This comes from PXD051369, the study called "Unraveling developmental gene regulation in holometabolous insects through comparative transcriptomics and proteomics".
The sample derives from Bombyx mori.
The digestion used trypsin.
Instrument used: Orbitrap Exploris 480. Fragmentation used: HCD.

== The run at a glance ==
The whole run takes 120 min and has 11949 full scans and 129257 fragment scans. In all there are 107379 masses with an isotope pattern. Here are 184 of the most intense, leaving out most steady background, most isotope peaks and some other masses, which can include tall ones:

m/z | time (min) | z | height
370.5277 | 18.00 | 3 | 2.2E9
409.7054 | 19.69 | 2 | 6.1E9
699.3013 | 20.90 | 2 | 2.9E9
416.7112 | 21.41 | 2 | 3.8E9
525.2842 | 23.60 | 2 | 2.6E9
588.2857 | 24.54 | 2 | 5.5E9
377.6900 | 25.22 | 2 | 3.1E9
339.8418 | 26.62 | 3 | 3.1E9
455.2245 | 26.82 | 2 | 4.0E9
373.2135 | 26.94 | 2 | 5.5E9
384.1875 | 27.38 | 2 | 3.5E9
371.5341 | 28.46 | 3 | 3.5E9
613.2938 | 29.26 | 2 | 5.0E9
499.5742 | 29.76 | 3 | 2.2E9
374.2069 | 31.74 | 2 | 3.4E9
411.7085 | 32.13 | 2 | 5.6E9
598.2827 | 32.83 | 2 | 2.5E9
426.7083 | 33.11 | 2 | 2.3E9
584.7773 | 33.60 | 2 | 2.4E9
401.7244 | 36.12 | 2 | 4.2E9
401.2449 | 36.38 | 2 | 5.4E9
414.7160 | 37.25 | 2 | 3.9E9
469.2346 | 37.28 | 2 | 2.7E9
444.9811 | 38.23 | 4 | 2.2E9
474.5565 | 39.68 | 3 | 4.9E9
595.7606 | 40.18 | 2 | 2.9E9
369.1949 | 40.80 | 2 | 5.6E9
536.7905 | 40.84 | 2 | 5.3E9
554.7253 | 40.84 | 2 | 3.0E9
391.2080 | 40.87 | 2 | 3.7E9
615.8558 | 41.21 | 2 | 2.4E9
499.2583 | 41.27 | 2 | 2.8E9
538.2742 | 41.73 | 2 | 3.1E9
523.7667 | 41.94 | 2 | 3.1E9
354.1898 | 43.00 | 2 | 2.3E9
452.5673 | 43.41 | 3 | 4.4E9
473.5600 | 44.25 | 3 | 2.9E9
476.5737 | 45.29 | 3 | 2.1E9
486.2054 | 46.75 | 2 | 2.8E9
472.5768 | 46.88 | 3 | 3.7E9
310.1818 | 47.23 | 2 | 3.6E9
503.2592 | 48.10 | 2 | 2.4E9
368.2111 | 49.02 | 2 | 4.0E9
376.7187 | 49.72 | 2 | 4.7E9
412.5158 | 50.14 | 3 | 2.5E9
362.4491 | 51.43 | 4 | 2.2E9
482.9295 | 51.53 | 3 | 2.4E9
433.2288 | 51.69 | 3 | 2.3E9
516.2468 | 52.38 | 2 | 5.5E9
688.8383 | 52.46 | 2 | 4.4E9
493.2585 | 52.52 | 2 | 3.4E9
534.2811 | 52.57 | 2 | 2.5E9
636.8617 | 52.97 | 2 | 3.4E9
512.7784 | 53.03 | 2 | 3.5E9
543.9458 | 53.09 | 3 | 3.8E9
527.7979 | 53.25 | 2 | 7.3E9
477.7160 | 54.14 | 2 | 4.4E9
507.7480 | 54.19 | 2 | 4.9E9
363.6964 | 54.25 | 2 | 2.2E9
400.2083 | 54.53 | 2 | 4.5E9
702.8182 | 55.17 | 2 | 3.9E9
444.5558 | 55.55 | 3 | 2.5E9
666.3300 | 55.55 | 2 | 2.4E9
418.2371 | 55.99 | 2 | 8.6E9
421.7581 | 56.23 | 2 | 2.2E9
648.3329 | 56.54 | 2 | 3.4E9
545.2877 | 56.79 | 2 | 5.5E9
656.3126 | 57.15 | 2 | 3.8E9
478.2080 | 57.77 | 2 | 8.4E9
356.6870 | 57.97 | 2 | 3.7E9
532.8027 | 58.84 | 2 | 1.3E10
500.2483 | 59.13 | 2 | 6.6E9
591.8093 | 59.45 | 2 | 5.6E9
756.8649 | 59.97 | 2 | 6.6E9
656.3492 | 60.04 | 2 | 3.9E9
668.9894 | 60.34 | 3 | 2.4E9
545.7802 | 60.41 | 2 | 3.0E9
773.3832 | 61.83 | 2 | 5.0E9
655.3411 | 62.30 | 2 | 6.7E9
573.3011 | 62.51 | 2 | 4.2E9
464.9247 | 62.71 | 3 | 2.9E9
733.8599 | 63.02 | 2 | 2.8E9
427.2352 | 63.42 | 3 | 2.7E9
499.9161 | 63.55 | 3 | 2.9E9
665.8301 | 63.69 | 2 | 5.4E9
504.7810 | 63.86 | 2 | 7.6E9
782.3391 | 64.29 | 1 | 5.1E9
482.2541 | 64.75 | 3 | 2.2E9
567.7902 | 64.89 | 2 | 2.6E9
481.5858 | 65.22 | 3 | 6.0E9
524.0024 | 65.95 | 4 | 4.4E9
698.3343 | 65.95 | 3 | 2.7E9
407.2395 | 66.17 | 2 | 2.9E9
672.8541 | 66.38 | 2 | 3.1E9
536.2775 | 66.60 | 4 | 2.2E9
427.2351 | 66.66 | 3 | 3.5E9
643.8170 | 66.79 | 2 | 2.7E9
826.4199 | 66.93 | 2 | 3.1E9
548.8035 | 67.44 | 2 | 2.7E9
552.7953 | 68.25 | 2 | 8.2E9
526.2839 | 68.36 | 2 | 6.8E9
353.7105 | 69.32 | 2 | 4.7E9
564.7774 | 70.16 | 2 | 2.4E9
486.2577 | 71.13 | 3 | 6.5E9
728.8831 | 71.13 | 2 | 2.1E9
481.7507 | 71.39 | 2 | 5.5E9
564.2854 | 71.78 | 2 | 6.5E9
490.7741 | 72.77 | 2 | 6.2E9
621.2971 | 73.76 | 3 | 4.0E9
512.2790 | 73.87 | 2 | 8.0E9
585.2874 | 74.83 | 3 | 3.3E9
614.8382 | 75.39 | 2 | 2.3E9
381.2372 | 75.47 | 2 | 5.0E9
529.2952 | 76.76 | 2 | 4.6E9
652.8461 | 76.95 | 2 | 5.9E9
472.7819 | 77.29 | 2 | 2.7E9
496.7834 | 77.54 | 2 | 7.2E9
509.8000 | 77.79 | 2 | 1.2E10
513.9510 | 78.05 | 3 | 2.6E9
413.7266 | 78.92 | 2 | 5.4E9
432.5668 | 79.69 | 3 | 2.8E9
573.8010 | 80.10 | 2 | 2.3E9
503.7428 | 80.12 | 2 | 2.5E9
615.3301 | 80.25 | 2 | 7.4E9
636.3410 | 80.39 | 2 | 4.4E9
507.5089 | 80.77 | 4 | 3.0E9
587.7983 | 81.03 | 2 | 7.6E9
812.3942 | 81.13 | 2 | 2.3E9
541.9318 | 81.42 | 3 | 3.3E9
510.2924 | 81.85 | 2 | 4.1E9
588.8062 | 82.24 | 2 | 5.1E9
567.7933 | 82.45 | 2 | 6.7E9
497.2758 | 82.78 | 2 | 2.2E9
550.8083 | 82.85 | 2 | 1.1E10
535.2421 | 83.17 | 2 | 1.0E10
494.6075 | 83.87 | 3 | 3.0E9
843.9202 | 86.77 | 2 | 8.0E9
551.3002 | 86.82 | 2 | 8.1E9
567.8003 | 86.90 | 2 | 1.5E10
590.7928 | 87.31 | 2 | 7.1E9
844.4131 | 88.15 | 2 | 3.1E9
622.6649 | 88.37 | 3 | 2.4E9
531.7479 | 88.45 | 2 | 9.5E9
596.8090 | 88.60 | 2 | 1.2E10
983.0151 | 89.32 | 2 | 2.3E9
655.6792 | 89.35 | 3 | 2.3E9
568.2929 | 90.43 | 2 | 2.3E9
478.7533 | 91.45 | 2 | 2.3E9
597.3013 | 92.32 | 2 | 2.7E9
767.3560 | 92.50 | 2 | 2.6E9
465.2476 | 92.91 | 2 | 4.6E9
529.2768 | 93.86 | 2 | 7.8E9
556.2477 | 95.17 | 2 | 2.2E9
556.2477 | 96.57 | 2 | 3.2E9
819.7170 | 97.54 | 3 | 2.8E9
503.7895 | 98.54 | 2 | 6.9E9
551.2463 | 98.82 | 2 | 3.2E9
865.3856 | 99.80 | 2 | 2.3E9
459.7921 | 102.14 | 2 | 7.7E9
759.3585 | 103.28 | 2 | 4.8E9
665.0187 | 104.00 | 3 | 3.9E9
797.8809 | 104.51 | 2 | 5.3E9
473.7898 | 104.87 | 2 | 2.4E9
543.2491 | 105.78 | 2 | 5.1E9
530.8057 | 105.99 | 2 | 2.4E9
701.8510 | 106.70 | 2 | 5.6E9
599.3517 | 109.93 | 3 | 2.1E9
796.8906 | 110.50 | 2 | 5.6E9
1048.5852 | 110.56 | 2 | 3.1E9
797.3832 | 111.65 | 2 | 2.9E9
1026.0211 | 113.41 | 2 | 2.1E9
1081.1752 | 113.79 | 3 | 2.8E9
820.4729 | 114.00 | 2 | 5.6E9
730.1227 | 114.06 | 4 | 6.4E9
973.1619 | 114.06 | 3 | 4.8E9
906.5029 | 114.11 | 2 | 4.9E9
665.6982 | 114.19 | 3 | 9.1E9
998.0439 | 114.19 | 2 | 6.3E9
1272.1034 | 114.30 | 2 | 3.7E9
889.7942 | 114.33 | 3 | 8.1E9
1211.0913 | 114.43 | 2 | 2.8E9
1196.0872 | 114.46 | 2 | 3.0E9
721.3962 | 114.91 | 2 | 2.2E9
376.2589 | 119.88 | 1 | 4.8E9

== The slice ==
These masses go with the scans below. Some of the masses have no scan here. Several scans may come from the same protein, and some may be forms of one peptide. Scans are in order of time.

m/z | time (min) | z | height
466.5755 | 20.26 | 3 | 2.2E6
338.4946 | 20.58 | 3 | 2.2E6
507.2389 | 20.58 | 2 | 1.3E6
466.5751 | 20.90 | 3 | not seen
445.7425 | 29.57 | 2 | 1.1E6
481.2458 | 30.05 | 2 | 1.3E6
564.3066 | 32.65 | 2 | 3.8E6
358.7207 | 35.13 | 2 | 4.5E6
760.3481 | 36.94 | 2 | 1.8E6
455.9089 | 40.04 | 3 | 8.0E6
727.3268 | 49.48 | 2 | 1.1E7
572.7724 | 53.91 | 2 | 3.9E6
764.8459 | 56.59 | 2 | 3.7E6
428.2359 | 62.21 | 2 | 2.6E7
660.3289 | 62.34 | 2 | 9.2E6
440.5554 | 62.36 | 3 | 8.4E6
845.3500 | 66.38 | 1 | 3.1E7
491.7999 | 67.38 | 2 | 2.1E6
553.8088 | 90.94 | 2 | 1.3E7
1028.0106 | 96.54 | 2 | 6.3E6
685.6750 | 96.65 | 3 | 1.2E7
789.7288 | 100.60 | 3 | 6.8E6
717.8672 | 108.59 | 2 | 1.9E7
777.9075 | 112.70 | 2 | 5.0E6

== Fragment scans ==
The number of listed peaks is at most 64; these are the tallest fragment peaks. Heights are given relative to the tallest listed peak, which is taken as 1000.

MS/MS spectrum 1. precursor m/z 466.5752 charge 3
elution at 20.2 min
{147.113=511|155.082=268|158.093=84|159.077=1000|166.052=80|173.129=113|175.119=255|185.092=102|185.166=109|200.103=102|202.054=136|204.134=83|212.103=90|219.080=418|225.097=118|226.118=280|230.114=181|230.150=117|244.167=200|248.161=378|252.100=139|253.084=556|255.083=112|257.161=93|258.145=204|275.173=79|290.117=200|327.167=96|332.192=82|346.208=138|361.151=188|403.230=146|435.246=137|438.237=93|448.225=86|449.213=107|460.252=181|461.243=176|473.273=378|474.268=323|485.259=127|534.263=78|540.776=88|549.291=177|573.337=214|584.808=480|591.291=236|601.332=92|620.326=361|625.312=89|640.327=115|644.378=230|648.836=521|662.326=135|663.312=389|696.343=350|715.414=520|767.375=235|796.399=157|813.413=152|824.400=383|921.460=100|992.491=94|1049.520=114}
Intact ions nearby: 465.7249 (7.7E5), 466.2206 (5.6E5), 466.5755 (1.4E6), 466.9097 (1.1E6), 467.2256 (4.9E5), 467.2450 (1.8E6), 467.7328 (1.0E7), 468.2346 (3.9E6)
Identified fragments:
ion	m/z
y1+ +K	147.113
y2+ +T	248.161
y4+ +PQ	473.273
y6+ +GA	601.332
y8+ +PN[Deamidated]	813.413
y9++ +R	485.259
y10++ +Q	549.291
y11++ +A	584.808
y12++ +A	620.326
y13++ +G	648.836
b2+ +TG	159.077
b3+ +A	230.114
y2-H2O+	230.150
y10-NH3++	540.776
y13-NH3++	640.327
b3-H2O+	212.103
internal GAA	200.103
internal GAP	226.118
internal PQT	327.167
Likeliest peptide: TGAAQRPN[Deamidated]GAPQTK (high)
Protein: small monomeric GTPase (733058, Q19N36)

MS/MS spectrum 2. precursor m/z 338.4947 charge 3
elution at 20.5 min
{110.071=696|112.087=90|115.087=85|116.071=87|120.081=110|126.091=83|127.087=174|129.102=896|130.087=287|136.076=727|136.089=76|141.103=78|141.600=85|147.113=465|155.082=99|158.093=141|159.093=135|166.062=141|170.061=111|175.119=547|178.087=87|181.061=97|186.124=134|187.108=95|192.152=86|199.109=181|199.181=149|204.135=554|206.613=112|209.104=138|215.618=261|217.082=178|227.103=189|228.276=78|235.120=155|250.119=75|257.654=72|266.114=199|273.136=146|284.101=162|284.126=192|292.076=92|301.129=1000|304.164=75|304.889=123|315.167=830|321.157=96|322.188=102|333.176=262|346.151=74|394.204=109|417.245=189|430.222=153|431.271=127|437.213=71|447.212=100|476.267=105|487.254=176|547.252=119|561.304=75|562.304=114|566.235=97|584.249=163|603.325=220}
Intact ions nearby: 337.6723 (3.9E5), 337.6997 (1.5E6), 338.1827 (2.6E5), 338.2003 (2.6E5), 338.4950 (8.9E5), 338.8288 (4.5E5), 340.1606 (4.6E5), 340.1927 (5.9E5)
Identified fragments:
ion	m/z
y1+ +K	147.113
y2+ +G	204.135
y3+ +E	333.176
y4++ +P	215.618
y5+ +G	487.254
b2+ +YH	301.129
b5+ +PEG	584.249
y1-H2O+	129.102
y1-NH3+	130.087
y2-H2O+	186.124
y2-NH3+	187.108
y3-H2O+	315.167
y4-H2O++	206.613
y5-H2O++	235.120
b5-H2O+	566.235
a2+	273.136
internal GP-CO	127.087
internal GP	155.082
internal PE-CO	199.109
internal PE	227.103
internal PEG-H2O	266.114
internal PEG	284.126
immonium H	110.071
immonium Y	136.076
Likeliest peptide: YHPEGPEGK (very high)
Protein: Lysine--tRNA ligase (101740883, A0A8R2AK49)

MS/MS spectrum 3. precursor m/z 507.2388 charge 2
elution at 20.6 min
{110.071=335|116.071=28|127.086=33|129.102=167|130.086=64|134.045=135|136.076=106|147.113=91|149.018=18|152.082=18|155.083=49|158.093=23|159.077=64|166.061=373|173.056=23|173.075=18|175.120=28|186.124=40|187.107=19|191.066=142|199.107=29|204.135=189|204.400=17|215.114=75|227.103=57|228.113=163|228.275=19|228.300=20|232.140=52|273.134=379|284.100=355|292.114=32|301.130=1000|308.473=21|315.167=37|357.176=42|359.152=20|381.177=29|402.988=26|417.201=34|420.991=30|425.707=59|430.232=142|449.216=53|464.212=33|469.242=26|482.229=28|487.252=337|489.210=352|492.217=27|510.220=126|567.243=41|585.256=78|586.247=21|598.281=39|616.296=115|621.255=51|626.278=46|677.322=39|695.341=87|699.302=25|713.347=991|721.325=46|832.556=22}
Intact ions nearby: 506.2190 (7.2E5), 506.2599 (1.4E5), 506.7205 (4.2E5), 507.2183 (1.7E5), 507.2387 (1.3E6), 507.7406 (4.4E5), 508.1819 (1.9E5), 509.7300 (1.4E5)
The same neutral mass as scan 2, at another charge and at about the same time. Recurring here: that scan's b2+, y1+, y2+ and y5+.
Identified fragments:
ion	m/z
y1+ +K	147.113
y2+ +G	204.135
y4+ +PE	430.232
y5+ +G	487.252
y6+ +E	616.296
y7+ +P	713.347
y7++	357.176
y8++ +H	425.707
b2+ +YH	301.130
y1-H2O+	129.102
y1-NH3+	130.086
y2-H2O+	186.124
y2-NH3+	187.107
y3-H2O+	315.167
y5-H2O+	469.242
y6-H2O+	598.281
y7-H2O+	695.341
a2+	273.134
internal GP-CO	127.086
internal GP	155.083
internal PE-CO	199.107
internal PE	227.103
internal PEGP	381.177
internal PEGPE	510.220
internal PEGPEG	567.243
immonium H	110.071
immonium Y	136.076
Likeliest peptide: YHPEGPEGK (very high)
Protein: Lysine--tRNA ligase (101740883, A0A8R2AK49)

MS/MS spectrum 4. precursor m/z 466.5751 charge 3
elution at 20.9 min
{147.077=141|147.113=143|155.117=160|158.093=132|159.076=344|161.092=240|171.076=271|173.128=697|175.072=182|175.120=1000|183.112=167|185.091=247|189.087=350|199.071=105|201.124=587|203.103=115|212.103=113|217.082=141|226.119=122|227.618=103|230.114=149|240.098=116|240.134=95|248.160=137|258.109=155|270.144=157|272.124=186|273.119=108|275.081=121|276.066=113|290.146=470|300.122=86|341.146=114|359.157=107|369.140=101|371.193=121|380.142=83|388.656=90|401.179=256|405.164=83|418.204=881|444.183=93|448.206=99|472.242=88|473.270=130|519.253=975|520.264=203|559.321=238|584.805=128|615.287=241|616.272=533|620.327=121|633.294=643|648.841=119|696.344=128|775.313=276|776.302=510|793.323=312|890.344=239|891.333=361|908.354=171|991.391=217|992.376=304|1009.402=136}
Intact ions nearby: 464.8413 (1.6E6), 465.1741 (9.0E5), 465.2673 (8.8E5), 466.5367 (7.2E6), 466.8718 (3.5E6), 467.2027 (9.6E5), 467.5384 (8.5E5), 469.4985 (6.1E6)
The same precursor as scan 1. Recurring here: that scan's b2+, b3+, y1+, y2+, y4+, y11++, y12++ and y13++.
Identified fragments:
ion	m/z
y1+ +K	147.113
y2+ +T	248.160
y4+ +PQ	473.270
y11++	584.805
y12++ +A	620.327
y13++ +G	648.841
b2+ +TG	159.076
b3+ +A	230.114
b3-H2O+	212.103
Likeliest peptide: TGAAQRPN[Deamidated]GAPQTK (moderate)
Protein: small monomeric GTPase (733058, Q19N36), if the peptide is right

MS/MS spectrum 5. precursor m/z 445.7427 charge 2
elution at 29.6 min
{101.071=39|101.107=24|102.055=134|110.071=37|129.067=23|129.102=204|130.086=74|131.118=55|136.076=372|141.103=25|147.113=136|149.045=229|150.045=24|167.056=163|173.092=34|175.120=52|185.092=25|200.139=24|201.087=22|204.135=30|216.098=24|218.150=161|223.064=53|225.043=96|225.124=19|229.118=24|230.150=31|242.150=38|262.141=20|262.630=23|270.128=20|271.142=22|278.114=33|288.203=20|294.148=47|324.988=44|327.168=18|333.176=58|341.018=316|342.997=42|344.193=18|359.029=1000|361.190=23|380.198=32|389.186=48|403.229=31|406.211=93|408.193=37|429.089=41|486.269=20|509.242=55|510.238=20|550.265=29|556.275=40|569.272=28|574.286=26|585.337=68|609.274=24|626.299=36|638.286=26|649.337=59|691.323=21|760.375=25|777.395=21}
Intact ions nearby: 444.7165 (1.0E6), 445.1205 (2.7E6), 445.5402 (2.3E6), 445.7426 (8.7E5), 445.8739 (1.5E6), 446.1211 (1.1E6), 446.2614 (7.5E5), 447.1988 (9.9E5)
Identified fragments:
ion	m/z
y1+ +K	147.113
y2+ +A	218.150
y4+ +AN	403.229
y5+ +M[Oxidation]	550.265
y6+ +V	649.337
y7+ +Q	777.395
b2+ +IQ	242.150
y1-H2O+	129.102
y1-NH3+	130.086
y2-H2O+	200.139
y5-CH4SO+	486.269
y6-CH4SO+	585.337
b2-NH3+	225.124
immonium Q	101.071
immonium K	101.107
Likeliest peptide: IQVM[Oxidation]ANAK (high)
Protein: Lysine--tRNA ligase (101740883, A0A8R2AK49)
Probable co-eluting peptide: KYNYGAETNM[Oxidation]K (3+, m/z 445.54): y2+ 294.148, b3+ 406.211, y3+ 408.193, y4+ 509.242, b4+ 569.272, y5+ 638.286

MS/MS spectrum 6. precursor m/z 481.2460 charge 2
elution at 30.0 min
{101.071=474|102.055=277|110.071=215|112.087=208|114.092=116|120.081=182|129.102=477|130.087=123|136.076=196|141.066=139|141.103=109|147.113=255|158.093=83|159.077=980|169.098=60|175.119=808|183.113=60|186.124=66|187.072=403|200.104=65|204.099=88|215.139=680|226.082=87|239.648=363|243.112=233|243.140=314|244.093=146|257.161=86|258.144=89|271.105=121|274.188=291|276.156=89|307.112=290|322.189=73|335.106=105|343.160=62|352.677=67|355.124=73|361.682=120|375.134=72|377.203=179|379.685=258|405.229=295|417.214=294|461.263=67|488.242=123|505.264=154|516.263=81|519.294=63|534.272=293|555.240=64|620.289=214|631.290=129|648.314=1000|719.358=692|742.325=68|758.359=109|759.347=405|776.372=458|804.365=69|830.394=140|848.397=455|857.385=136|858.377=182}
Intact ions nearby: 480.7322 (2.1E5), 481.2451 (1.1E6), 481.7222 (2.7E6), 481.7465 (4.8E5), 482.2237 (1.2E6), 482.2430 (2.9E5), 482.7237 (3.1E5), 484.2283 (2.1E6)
Identified fragments:
ion	m/z
y1+ +K	147.113
y2+ +E	276.156
y3+ +T	377.203
y4+ +Q	505.264
y5+ +D	620.289
y6+ +V	719.358
y7+ +E	848.397
y1-H2O+	129.102
y1-NH3+	130.087
y2-H2O+	258.144
y7-H2O+	830.394
a2+	215.139
internal VDQ	343.160
immonium Q	101.071
immonium E	102.055
Likeliest peptide: IEVDQTEK (very high)
Protein: Elongator complex protein 5 (101742600, A0A8R1WIN9)
Probable co-eluting peptide: DAQNEMVR (2+, m/z 481.72): y1+ 175.119, b2+ 187.072, y2+ 274.188, y3+ 405.229, y4+ 534.272, y5+ 648.314, y6+ 776.372

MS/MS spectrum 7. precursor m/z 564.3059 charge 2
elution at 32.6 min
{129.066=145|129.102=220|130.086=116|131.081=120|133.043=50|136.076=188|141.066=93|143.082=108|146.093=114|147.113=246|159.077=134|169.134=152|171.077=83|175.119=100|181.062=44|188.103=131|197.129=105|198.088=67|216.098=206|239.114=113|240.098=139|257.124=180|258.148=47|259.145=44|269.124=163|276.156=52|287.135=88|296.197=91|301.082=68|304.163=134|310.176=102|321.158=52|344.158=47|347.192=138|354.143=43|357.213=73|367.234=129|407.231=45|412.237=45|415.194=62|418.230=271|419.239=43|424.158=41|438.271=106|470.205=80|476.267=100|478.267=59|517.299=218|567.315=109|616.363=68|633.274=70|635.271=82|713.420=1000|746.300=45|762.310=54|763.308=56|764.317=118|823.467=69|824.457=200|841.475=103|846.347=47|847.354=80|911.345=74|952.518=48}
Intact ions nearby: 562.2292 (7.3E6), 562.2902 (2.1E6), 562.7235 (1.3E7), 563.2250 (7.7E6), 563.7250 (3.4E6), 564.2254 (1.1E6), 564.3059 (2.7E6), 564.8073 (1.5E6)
Identified fragments:
ion	m/z
y1+ +K	147.113
y2+ +E	276.156
y3+ +A	347.192
y4+ +A	418.230
y5+ +V	517.299
y6+ +V	616.363
y7+ +P	713.420
y7++	357.213
y8+ +Q	841.475
b2+ +AS	159.077
b3+ +Q	287.135
b4+ +Q	415.194
y1-H2O+	129.102
y1-NH3+	130.086
y2-H2O+	258.148
y8-H2O+	823.467
y8-NH3+	824.457
y8-H2O++	412.237
y9-NH3+	952.518
y9-H2O++	476.267
b2-H2O+	141.066
b3-H2O+	269.124
a2+	131.081
internal AA	143.082
internal PV-CO	169.134
internal SQ-CO	188.103
internal PV	197.129
internal SQ-H2O	198.088
internal SQ	216.098
internal QQ	257.124
internal PVV	296.197
internal SQQ	344.158
internal PVVA	367.234
internal PVVAA	438.271
internal PVVAAE	567.315
Likeliest peptide: ASQQPVVAAEK (very high)
Protein: Lysine--tRNA ligase (101740883, A0A8R2AK49)

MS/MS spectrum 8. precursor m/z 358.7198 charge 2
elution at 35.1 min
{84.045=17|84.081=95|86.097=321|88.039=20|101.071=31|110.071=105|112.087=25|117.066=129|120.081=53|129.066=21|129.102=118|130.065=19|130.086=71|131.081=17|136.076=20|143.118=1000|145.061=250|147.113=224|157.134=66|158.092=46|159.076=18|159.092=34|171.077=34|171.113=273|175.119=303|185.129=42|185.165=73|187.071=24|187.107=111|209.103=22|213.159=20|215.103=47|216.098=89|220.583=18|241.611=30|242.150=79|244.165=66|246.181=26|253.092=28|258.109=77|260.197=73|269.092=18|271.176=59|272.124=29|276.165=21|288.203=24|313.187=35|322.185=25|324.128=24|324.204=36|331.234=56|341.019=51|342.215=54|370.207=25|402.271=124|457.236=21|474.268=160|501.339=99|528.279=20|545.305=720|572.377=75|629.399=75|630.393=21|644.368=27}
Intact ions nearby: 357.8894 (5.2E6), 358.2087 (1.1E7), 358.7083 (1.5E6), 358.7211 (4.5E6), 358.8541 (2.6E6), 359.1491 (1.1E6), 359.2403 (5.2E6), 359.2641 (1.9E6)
Identified fragments:
ion	m/z
y1+ +K	147.113
y2+ +L	260.197
y3+ +A	331.234
y4+ +A	402.271
y5+ +V	501.339
y6+ +A	572.377
y7+ +G	629.399
b2+ +SG	145.061
b3+ +A	216.098
b6+ +VAA	457.236
y1-H2O+	129.102
y1-NH3+	130.086
a2+	117.066
internal AVA	242.150
internal AVAA	313.187
immonium K-NH3	84.081
immonium L/I	86.097
Likeliest peptide: SGAVAALK (very high)
Protein: Lysine--tRNA ligase (101740883, A0A8R2AK49)

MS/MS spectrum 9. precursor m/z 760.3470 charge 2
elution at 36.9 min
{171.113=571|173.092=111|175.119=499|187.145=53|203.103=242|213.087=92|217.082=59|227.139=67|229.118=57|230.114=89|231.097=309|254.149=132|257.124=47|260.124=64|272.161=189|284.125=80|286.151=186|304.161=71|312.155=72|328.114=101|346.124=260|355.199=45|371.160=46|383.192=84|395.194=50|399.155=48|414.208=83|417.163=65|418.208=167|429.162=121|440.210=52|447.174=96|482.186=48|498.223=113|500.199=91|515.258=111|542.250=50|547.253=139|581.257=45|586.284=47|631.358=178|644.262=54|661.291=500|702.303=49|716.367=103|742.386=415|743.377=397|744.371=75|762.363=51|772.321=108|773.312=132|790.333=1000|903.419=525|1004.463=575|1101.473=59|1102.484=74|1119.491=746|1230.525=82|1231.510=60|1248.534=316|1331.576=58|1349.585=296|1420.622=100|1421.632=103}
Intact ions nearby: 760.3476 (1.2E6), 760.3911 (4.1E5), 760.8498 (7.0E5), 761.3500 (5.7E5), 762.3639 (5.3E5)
Identified fragments:
ion	m/z
y1+ +R	175.119
y2+ +E	304.161
y3+ +N	418.208
y4+ +E	547.253
y5+ +N	661.291
y6+ +E	790.333
y7+ +I	903.419
y8+ +T	1004.463
y9+ +D	1119.491
y10+ +E	1248.534
y11+ +T	1349.585
y12+ +A	1420.622
b2+ +VA	171.113
b3+ +T	272.161
b10+	1102.484
y2-H2O+	286.151
y5-NH3+	644.262
y6-H2O+	772.321
y6-NH3+	773.312
y9-H2O+	1101.473
y10-H2O+	1230.525
y10-NH3+	1231.510
y11-H2O+	1331.576
y12-NH3++	702.303
b3-H2O+	254.149
b4-H2O+	383.192
b5-H2O+	498.223
internal AT	173.092
internal TE-CO	203.103
internal TE-H2O	213.087
internal DT	217.082
internal TE	231.097
internal TED-H2O	328.114
internal TED	346.124
internal ATED	417.163
internal TEDT	447.174
y12+ M+1	1421.632
Likeliest peptide: VATEDTIENENER (very high)
Protein: BET1 homolog (732930, Q1HQ33)

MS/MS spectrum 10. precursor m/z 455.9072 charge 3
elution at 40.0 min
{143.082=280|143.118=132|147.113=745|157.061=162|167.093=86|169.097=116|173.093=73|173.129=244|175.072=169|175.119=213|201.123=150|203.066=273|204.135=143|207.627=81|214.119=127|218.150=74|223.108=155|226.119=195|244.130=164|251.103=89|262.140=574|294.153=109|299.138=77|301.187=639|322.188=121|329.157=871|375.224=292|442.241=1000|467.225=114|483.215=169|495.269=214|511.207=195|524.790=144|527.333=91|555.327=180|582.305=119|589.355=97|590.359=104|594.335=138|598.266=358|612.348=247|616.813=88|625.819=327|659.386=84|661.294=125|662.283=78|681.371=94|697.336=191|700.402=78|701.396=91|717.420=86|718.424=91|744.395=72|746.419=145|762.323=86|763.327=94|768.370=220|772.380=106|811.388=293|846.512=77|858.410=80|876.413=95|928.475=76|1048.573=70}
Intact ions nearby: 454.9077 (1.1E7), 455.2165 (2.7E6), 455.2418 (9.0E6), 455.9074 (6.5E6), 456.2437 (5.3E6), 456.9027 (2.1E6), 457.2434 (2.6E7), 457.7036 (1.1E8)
Identified fragments:
ion	m/z
y1+ +K	147.113
y2+ +G	204.135
y3+ +P	301.187
y5+ +GH	495.269
y6+ +V	594.335
y8+ +GC[Carbamidomethyl]	811.388
b3+ +RGD	329.157
b4+ +I	442.241
b5+ +I	555.327
b6+ +G	612.348
b7+ +C[Carbamidomethyl]	772.380
b9+ +VG	928.475
a5+	527.333
Likeliest peptide: RGDIIGC[Carbamidomethyl]VGHPGK (very high)
Protein: Lysine--tRNA ligase (101740883, A0A8R2AK49)

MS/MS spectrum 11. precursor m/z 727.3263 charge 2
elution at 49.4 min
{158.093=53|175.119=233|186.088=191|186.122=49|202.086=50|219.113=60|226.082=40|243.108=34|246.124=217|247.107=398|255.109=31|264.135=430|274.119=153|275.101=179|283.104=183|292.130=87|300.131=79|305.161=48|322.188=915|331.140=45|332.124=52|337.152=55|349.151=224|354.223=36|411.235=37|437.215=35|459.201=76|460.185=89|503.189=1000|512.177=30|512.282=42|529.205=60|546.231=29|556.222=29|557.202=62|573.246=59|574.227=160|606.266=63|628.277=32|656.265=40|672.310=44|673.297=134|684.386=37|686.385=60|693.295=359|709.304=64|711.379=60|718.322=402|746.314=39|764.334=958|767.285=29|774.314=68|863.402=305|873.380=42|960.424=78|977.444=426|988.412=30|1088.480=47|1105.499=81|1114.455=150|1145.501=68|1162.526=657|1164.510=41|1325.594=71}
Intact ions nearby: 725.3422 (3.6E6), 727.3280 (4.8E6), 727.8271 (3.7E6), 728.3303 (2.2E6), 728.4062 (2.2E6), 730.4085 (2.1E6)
Identified fragments: -
Likeliest peptide: none found

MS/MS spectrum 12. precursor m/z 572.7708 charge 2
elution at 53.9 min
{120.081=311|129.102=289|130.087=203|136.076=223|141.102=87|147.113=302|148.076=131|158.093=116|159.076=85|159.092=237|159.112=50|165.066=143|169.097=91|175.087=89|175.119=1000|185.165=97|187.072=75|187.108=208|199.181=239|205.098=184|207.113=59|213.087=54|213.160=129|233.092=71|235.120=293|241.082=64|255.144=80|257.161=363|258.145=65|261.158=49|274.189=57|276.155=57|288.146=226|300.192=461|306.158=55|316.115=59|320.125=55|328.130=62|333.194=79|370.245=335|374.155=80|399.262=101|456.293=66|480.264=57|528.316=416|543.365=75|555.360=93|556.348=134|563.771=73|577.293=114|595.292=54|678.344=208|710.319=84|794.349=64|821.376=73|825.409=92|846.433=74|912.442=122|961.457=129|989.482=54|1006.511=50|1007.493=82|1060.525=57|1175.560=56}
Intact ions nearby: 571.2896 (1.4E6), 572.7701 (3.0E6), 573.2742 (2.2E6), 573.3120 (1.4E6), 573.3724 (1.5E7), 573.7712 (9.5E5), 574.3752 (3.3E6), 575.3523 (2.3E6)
Identified fragments: -
Likeliest peptide: no peptide assigned

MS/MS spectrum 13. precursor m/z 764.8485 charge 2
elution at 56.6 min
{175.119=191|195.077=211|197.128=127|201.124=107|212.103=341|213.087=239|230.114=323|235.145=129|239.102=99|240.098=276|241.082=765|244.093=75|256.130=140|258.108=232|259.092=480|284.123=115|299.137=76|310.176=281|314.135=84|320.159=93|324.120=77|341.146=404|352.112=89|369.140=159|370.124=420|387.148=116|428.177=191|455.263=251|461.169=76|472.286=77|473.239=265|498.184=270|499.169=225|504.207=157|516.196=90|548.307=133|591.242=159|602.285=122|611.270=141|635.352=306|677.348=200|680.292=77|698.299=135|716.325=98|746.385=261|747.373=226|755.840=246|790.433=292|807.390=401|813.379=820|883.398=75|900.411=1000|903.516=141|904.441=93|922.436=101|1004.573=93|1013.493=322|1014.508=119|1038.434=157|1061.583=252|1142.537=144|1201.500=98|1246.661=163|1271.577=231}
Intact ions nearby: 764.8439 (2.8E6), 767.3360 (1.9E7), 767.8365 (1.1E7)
Identified fragments:
ion	m/z
y2+ +YK	310.176
y3+ +Y	473.239
y4+ +E	602.285
y5+ +N	716.325
y6+ +P	813.379
y7+ +S	900.411
y8+ +I	1013.493
y9+ +E	1142.537
y10+ +E	1271.577
b2+ +QE	258.108
b3+ +E	387.148
b4+ +E	516.196
b2-H2O+	240.098
b2-NH3+	241.082
b3-H2O+	369.140
b3-NH3+	370.124
b4-H2O+	498.184
b4-NH3+	499.169
b5-H2O+	611.270
b6-H2O+	698.299
b9-H2O+	1038.434
b10-H2O+	1201.500
a2+	230.114
p-H2O++	755.840
internal IS	201.124
internal PN	212.103
internal NE	244.093
internal EE	259.092
internal SPN	299.137
internal PNE	341.146
internal SPNE	428.177
internal PNEY	504.207
Likeliest peptide: QEEEISPNEYYK (high)
Protein: Lysine--tRNA ligase (101740883, A0A8R2AK49)

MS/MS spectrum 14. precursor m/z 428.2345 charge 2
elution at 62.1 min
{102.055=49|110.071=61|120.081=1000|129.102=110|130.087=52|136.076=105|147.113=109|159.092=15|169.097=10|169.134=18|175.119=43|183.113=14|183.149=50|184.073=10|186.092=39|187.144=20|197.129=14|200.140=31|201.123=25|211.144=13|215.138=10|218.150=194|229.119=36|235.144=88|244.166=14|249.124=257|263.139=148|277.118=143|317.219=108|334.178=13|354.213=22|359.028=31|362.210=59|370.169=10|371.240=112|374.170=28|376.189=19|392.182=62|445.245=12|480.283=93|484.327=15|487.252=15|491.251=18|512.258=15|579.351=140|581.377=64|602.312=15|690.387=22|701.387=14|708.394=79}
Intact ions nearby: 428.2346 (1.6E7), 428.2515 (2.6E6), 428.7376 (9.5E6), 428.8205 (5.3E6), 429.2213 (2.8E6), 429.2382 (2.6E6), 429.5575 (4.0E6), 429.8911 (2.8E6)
Identified fragments:
ion	m/z
y1+ +K	147.113
y2+ +A	218.150
y3+ +V	317.219
y4+ +Y	480.283
y5+ +V	579.351
y6+ +E	708.394
b2+ +FE	277.118
b3+ +V	376.189
y1-H2O+	129.102
y1-NH3+	130.087
y2-H2O+	200.140
y2-NH3+	201.123
y6-H2O+	690.387
a2+	249.124
internal EV	229.119
internal VY-CO	235.144
internal VY	263.139
internal YVA	334.178
internal VYV	362.210
internal EVY-H2O	374.170
internal EVY	392.182
internal EVYV	491.251
immonium E	102.055
immonium F	120.081
immonium Y	136.076
Likeliest peptide: FEVYVAK (very high)
Protein: Lysine--tRNA ligase (101740883, A0A8R2AK49)
Probable co-eluting peptide: TLKGDSVPIPVR (3+, m/z 427.92): y1+ 175.119, b2+ 215.138, y3+ 371.240, y4+ 484.327, y5+ 581.377, b6+ 602.312, b7+ 701.387

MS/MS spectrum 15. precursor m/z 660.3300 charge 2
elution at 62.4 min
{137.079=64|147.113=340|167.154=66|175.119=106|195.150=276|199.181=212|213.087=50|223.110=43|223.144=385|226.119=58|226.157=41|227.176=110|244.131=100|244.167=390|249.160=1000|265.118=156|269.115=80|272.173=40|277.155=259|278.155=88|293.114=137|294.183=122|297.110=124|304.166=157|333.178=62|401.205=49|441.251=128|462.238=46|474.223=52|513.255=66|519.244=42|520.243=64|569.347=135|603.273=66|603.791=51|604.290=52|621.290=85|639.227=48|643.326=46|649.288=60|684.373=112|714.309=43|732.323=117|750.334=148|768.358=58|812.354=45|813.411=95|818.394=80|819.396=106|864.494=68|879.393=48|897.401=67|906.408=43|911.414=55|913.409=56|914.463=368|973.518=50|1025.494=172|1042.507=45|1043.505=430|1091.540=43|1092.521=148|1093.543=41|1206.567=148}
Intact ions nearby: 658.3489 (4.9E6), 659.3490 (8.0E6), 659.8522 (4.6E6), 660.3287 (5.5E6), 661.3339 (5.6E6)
Identified fragments:
ion	m/z
y1+ +K	147.113
y2+ +F	294.183
y3+ +F	441.251
y4+ +K	569.347
y5+ +D	684.373
y6+ +E	813.411
y7+ +T	914.463
y8+ +E	1043.505
y9+ +Y	1206.567
y9++	603.791
b2+ +LY	277.155
y8-H2O+	1025.494
y8-H2O++	513.255
a2+	249.160
internal DK	244.131
internal YE-CO	265.118
internal YE	293.114
internal TEDK	474.223
internal EDKF	520.243
y9++ M+1	604.290
Likeliest peptide: LYETEDKFFK (very high)
Protein: Lysine--tRNA ligase (101740883, A0A8R2AK49)

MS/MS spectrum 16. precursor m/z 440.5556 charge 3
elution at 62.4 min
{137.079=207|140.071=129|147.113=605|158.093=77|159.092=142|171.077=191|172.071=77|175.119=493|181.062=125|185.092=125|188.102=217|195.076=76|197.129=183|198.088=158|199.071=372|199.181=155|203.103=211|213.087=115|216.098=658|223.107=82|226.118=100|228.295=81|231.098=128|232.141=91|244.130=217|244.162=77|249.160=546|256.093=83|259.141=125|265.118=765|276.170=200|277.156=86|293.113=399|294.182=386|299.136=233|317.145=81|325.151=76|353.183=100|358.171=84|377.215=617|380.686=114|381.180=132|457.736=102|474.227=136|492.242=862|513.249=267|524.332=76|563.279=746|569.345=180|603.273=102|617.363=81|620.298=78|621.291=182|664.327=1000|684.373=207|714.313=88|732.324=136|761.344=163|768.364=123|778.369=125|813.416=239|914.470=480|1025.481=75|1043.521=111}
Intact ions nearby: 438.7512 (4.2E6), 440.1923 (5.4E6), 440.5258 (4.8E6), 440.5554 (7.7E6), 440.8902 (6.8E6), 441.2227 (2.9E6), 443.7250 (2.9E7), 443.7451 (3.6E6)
Same neutral mass as scan 15, at another charge and at about the same time. Shared peaks include that scan's b2+, y1+, y2+, y4+, y5+, y6+ and y7+.
Identified fragments:
ion	m/z
y1+ +K	147.113
y2+ +F	294.182
y4+ +KF	569.345
y5+ +D	684.373
y6+ +E	813.416
y7+ +T	914.470
y7++	457.736
b2+ +LY	277.156
y2-H2O+	276.170
y8-H2O++	513.249
a2+	249.160
Likeliest peptide: LYETEDKFFK (very high)
Protein: Lysine--tRNA ligase (101740883, A0A8R2AK49)

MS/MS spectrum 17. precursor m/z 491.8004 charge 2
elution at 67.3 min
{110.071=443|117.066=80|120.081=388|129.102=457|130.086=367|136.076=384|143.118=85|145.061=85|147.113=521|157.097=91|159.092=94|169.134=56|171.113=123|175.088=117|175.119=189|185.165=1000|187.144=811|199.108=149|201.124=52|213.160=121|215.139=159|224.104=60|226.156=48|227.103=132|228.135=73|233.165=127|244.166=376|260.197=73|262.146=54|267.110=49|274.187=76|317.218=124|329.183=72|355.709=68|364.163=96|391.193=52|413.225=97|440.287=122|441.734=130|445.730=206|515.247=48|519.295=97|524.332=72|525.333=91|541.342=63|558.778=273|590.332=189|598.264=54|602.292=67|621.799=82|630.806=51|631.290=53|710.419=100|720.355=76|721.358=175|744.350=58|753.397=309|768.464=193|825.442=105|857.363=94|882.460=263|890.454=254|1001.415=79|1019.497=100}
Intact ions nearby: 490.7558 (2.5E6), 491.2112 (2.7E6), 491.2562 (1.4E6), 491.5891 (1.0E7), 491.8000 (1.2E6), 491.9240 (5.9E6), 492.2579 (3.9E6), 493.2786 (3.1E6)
Identified fragments:
ion	m/z
y1+ +K	147.113
y2+ +P	244.166
y4+ +PV	440.287
y7+ +NLT	768.464
b2+ +TL	215.139
b3+ +N	329.183
y1-H2O+	129.102
y1-NH3+	130.086
y2-H2O+	226.156
a2+	187.144
Likeliest peptide: TLNLTPVPK (high)
Protein: Elongator complex protein 5 (101742600, A0A8R1WIN9)

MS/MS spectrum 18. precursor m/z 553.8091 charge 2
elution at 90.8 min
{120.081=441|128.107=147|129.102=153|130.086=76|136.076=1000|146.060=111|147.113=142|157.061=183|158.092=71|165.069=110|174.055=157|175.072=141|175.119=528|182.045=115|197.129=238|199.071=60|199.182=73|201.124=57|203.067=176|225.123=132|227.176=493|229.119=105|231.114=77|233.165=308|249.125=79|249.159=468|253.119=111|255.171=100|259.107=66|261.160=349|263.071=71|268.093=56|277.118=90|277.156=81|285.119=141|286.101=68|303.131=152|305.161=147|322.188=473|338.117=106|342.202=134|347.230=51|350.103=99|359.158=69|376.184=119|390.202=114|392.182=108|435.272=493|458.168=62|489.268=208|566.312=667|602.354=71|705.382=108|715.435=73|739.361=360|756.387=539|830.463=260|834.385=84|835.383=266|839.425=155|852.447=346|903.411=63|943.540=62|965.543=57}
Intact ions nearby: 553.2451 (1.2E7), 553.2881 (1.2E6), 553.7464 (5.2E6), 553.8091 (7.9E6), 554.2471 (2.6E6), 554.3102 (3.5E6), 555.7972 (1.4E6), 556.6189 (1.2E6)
Identified fragments:
ion	m/z
y1+ +K	147.113
y3+ +ND	376.184
y4+ +L	489.268
y5+ +I	602.354
y6+ +L	715.435
y7+ +D	830.463
y8+ +L	943.540
b2+ +YL	277.156
b3+ +D	392.182
y1-H2O+	129.102
y1-NH3+	130.086
y3-NH3+	359.158
a2+	249.159
internal LDL	342.202
immonium Y	136.076
Likeliest peptide: YLDLILNDK (very high)
Protein: Lysine--tRNA ligase (101740883, A0A8R2AK49)

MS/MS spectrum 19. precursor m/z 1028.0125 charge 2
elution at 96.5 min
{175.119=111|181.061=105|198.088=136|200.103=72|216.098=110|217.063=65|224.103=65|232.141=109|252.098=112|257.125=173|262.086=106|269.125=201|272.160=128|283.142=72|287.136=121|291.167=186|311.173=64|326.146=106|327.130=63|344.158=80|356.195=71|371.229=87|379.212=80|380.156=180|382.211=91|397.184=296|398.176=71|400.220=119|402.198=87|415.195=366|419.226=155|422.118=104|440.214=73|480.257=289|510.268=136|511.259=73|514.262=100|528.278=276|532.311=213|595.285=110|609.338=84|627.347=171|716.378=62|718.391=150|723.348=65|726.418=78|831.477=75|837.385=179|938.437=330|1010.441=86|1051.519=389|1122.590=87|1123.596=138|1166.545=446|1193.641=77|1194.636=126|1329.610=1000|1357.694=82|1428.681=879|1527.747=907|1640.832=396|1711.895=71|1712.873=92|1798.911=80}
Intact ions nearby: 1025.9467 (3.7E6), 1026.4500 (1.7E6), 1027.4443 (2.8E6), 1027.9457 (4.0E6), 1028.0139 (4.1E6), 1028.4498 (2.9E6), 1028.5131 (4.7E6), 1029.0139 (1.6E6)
Identified fragments:
ion	m/z
y1+ +R	175.119
y2+ +G	232.141
y3+ +F	379.212
y4+ +T	480.257
y5+ +D	595.285
y6+ +Q	723.348
y7+ +N	837.385
y8+ +T	938.437
y9+ +I	1051.519
y10+ +D	1166.545
y11+ +Y	1329.610
y12+ +V	1428.681
y13+ +V	1527.747
y14+ +I	1640.832
y16+ +SA	1798.911
b3+ +GAQ	257.125
b4+ +S	344.158
b5+ +A	415.195
b6+ +I	528.278
b7+ +V	627.347
b8+ +V	726.418
b4-H2O+	326.146
b4-NH3+	327.130
b5-H2O+	397.184
b6-H2O+	510.268
b7-H2O+	609.338
internal QS-H2O	198.088
internal AQ	200.103
internal QS	216.098
internal AQS-H2O	269.125
internal SAI	272.160
internal AQS	287.136
internal SAIV	371.229
internal QSAI	400.220
Likeliest peptide: GAQSAIVVYDITNQDTFGR (very high)
Protein: small monomeric GTPase (733058, Q19N36)
Probable co-eluting peptide: M[Oxidation]NC[Carbamidomethyl]M[Oxidation]EYAYQLWLQGSK (2+, m/z 1027.44): b2+ 262.086, y3+ 291.167, y4+ 419.226, b3+ 422.118, y5+ 532.311, y6+ 718.391, y7+ 831.477, y9+ 1122.590, y10+ 1193.641

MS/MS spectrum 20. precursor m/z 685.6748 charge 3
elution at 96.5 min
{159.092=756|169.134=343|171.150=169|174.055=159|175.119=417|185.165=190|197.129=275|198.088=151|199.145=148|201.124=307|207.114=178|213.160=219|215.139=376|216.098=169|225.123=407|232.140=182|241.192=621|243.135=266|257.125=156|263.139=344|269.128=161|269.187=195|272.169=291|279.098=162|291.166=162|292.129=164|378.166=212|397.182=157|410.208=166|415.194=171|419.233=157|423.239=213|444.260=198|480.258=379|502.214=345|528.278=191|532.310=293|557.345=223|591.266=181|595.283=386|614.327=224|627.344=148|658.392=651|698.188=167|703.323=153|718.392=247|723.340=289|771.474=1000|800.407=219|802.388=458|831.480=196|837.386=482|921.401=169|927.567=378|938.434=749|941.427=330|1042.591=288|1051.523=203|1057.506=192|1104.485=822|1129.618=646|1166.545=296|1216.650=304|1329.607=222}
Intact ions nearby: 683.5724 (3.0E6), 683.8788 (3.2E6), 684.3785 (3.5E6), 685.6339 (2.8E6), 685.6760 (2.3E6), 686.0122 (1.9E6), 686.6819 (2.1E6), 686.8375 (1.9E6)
Same neutral mass as scan 19, in a different charge state and at about the same time. The peaks in common include that scan's y4+, y5+, y6+, y7+, y8+, y9+, y10+ and y11+.
Identified fragments:
ion	m/z
y1+ +R	175.119
y2+ +G	232.140
y4+ +TF	480.258
y5+ +D	595.283
y6+ +Q	723.340
y7+ +N	837.386
y8+ +T	938.434
y9+ +I	1051.523
y10+ +D	1166.545
y11+ +Y	1329.607
b3+ +GAQ	257.125
b5+ +SA	415.194
b6+ +I	528.278
b7+ +V	627.344
y8-NH3+	921.401
b5-H2O+	397.182
internal VYD	378.166
Likeliest peptide: GAQSAIVVYDITNQDTFGR (very high)
Protein: small monomeric GTPase (733058, Q19N36)

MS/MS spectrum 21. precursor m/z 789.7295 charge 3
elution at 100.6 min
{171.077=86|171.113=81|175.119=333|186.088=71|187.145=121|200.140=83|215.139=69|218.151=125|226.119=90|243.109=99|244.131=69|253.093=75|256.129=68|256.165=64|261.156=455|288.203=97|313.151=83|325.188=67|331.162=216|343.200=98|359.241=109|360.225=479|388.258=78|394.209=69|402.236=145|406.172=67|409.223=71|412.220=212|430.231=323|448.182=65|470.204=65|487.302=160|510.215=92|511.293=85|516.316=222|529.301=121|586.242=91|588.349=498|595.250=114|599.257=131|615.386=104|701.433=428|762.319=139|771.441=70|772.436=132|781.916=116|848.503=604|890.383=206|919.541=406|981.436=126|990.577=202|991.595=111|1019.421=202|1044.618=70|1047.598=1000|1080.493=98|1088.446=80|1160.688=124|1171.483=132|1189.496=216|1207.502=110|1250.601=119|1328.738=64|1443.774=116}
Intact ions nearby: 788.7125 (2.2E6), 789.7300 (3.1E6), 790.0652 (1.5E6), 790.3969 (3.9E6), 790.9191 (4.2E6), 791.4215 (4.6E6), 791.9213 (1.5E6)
Identified fragments:
ion	m/z
y1+ +R	175.119
y2+ +I	288.203
y3+ +A	359.241
y4+ +Q	487.302
y5+ +T	588.349
y6+ +L	701.433
y7+ +F	848.503
y8+ +A	919.541
y9+ +A	990.577
y10+ +G	1047.598
y11+ +I	1160.688
b2+ +GQ	186.088
b5+ +FHE	599.257
b6+ +Y	762.319
b7+ +Q	890.383
b8+ +E	1019.421
b8++	510.215
b10+ +ST	1207.502
b9-H2O+	1088.446
b10-H2O+	1189.496
b10-H2O++	595.250
internal IG	171.113
internal TI-CO	187.145
internal TI	215.139
internal LTQ-H2O	325.188
internal LTQ	343.200
Likeliest peptide: GQFHEYQESTIGAAFLTQAIR (very high)
Protein: small monomeric GTPase (733058, Q19N36)

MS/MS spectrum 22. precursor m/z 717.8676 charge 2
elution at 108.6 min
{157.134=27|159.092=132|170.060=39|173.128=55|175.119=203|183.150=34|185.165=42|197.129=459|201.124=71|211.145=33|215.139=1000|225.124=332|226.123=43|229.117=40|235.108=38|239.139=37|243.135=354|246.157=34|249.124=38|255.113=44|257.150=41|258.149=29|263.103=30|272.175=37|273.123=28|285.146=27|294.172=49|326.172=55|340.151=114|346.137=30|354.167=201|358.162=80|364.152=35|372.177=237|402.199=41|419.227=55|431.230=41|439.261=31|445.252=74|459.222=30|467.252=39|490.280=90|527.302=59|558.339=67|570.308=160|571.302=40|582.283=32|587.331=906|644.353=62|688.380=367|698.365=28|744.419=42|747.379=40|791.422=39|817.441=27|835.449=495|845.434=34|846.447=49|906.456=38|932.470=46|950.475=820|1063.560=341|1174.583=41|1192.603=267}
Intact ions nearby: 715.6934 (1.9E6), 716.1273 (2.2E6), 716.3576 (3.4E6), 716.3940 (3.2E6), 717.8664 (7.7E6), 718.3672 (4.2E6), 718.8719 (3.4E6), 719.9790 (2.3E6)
Identified fragments:
ion	m/z
y1+ +R	175.119
y2+ +A	246.157
y4+ +PF	490.280
y5+ +P	587.331
y6+ +T	688.380
y7+ +F	835.449
y8+ +D	950.475
y9+ +I	1063.560
y10+ +E	1192.603
b2+ +EI	243.135
b3+ +E	372.177
y5-NH3+	570.308
y7-H2O+	817.441
y8-H2O+	932.470
y10-H2O+	1174.583
b2-H2O+	225.124
b3-H2O+	354.167
b4-H2O+	467.252
b5-H2O+	582.283
a2+	215.139
internal ID-CO	201.124
internal ID	229.117
internal DF-CO	235.108
internal FT	249.124
internal DF	263.103
internal EID-H2O	340.151
internal EID	358.162
internal DFT	364.152
Likeliest peptide: EIEIDFTPPFAR (very high)
Protein: Lysine--tRNA ligase (101740883, A0A8R2AK49)

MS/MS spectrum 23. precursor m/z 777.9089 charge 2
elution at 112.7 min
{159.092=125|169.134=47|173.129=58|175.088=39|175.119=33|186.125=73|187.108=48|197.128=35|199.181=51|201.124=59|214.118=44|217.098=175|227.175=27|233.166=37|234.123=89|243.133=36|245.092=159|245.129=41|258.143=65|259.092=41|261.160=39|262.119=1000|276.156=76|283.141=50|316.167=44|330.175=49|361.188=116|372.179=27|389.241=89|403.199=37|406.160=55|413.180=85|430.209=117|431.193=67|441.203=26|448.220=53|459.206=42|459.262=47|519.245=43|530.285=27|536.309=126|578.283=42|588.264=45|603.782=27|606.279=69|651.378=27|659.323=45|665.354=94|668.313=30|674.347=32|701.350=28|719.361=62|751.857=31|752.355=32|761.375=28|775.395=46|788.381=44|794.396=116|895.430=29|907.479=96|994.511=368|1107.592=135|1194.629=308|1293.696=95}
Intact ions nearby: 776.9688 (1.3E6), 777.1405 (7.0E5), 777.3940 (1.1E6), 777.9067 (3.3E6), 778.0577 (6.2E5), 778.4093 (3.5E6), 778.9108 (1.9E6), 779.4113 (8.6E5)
Identified fragments:
ion	m/z
y2+ +EK	276.156
y3+ +I	389.241
y4+ +F	536.309
y5+ +E	665.354
y6+ +E	794.396
y7+ +L	907.479
y8+ +S	994.511
y9+ +I	1107.592
y10+ +S	1194.629
y11+ +V	1293.696
b2+ +FN	262.119
b3+ +V	361.188
b4+ +S	448.220
y2-H2O+	258.143
b2-NH3+	245.092
b4-H2O+	430.209
b4-NH3+	431.193
a2+	234.123
internal SI-CO	173.129
internal NV-CO	186.125
internal VS	187.108
internal SI	201.124
internal NV	214.118
internal FI-CO	233.166
internal LE	243.133
internal EE	259.092
internal FI	261.160
internal LEE	372.179
internal EEF	406.160
internal LEEF	519.245
Likeliest peptide: FNVSISLEEFIEK (very high)
Protein: Lysine--tRNA ligase (101740883, A0A8R2AK49)

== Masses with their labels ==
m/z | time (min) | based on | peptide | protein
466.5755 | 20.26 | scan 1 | TGAAQRPN[Deamidated]GAPQTK | small monomeric GTPase (Q19N36)
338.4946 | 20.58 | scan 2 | YHPEGPEGK | Lysine--tRNA ligase (A0A8R2AK49)
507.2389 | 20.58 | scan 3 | YHPEGPEGK | Lysine--tRNA ligase (A0A8R2AK49)
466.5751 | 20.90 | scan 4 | TGAAQRPN[Deamidated]GAPQTK (uncertain) | small monomeric GTPase (Q19N36), if the peptide is right
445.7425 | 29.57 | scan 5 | IQVM[Oxidation]ANAK | Lysine--tRNA ligase (A0A8R2AK49)
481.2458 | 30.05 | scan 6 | IEVDQTEK | Elongator complex protein 5 (A0A8R1WIN9)
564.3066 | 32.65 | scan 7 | ASQQPVVAAEK | Lysine--tRNA ligase (A0A8R2AK49)
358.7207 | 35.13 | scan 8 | SGAVAALK | Lysine--tRNA ligase (A0A8R2AK49)
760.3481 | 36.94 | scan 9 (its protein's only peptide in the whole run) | VATEDTIENENER | BET1 homolog (Q1HQ33) (rests on one peptide)
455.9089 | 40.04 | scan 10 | RGDIIGC[Carbamidomethyl]VGHPGK | Lysine--tRNA ligase (A0A8R2AK49)
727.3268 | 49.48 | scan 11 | unassigned | -
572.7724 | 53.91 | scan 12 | unassigned | -
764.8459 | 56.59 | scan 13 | QEEEISPNEYYK | Lysine--tRNA ligase (A0A8R2AK49)
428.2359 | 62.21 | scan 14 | FEVYVAK | Lysine--tRNA ligase (A0A8R2AK49)
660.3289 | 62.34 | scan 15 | LYETEDKFFK | Lysine--tRNA ligase (A0A8R2AK49)
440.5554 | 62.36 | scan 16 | LYETEDKFFK | Lysine--tRNA ligase (A0A8R2AK49)
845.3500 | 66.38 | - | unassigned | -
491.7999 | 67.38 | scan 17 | TLNLTPVPK | Elongator complex protein 5 (A0A8R1WIN9)
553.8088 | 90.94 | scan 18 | YLDLILNDK | Lysine--tRNA ligase (A0A8R2AK49)
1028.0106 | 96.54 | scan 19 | GAQSAIVVYDITNQDTFGR | small monomeric GTPase (Q19N36)
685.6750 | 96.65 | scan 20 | GAQSAIVVYDITNQDTFGR | small monomeric GTPase (Q19N36)
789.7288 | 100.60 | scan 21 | GQFHEYQESTIGAAFLTQAIR | small monomeric GTPase (Q19N36)
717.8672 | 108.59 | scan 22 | EIEIDFTPPFAR | Lysine--tRNA ligase (A0A8R2AK49)
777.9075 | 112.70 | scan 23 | FNVSISLEEFIEK | Lysine--tRNA ligase (A0A8R2AK49)

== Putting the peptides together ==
- Scans 1, 19, 20 and 21: 3 peptides of small monomeric GTPase (733058, Q19N36). These scans cover residues 6-19, 45-65 and 94-112 of its 213 residues. Scan 4 may belong here too.
- Scans 2, 3, 5, 7, 8, 10, 13, 14, 15, 16, 18, 22 and 23: 11 peptides of Lysine--tRNA ligase (101740883, A0A8R2AK49). These scans cover residues 49-59, 64-75, 78-85, 98-110, 153-170, 177-189, 230-238, 372-392 and 485-491 of its 598 residues.
- Scans 6 and 17: 2 peptides of Elongator complex protein 5 (101742600, A0A8R1WIN9). These scans cover residues 175-183 and 204-211 of its 253 residues.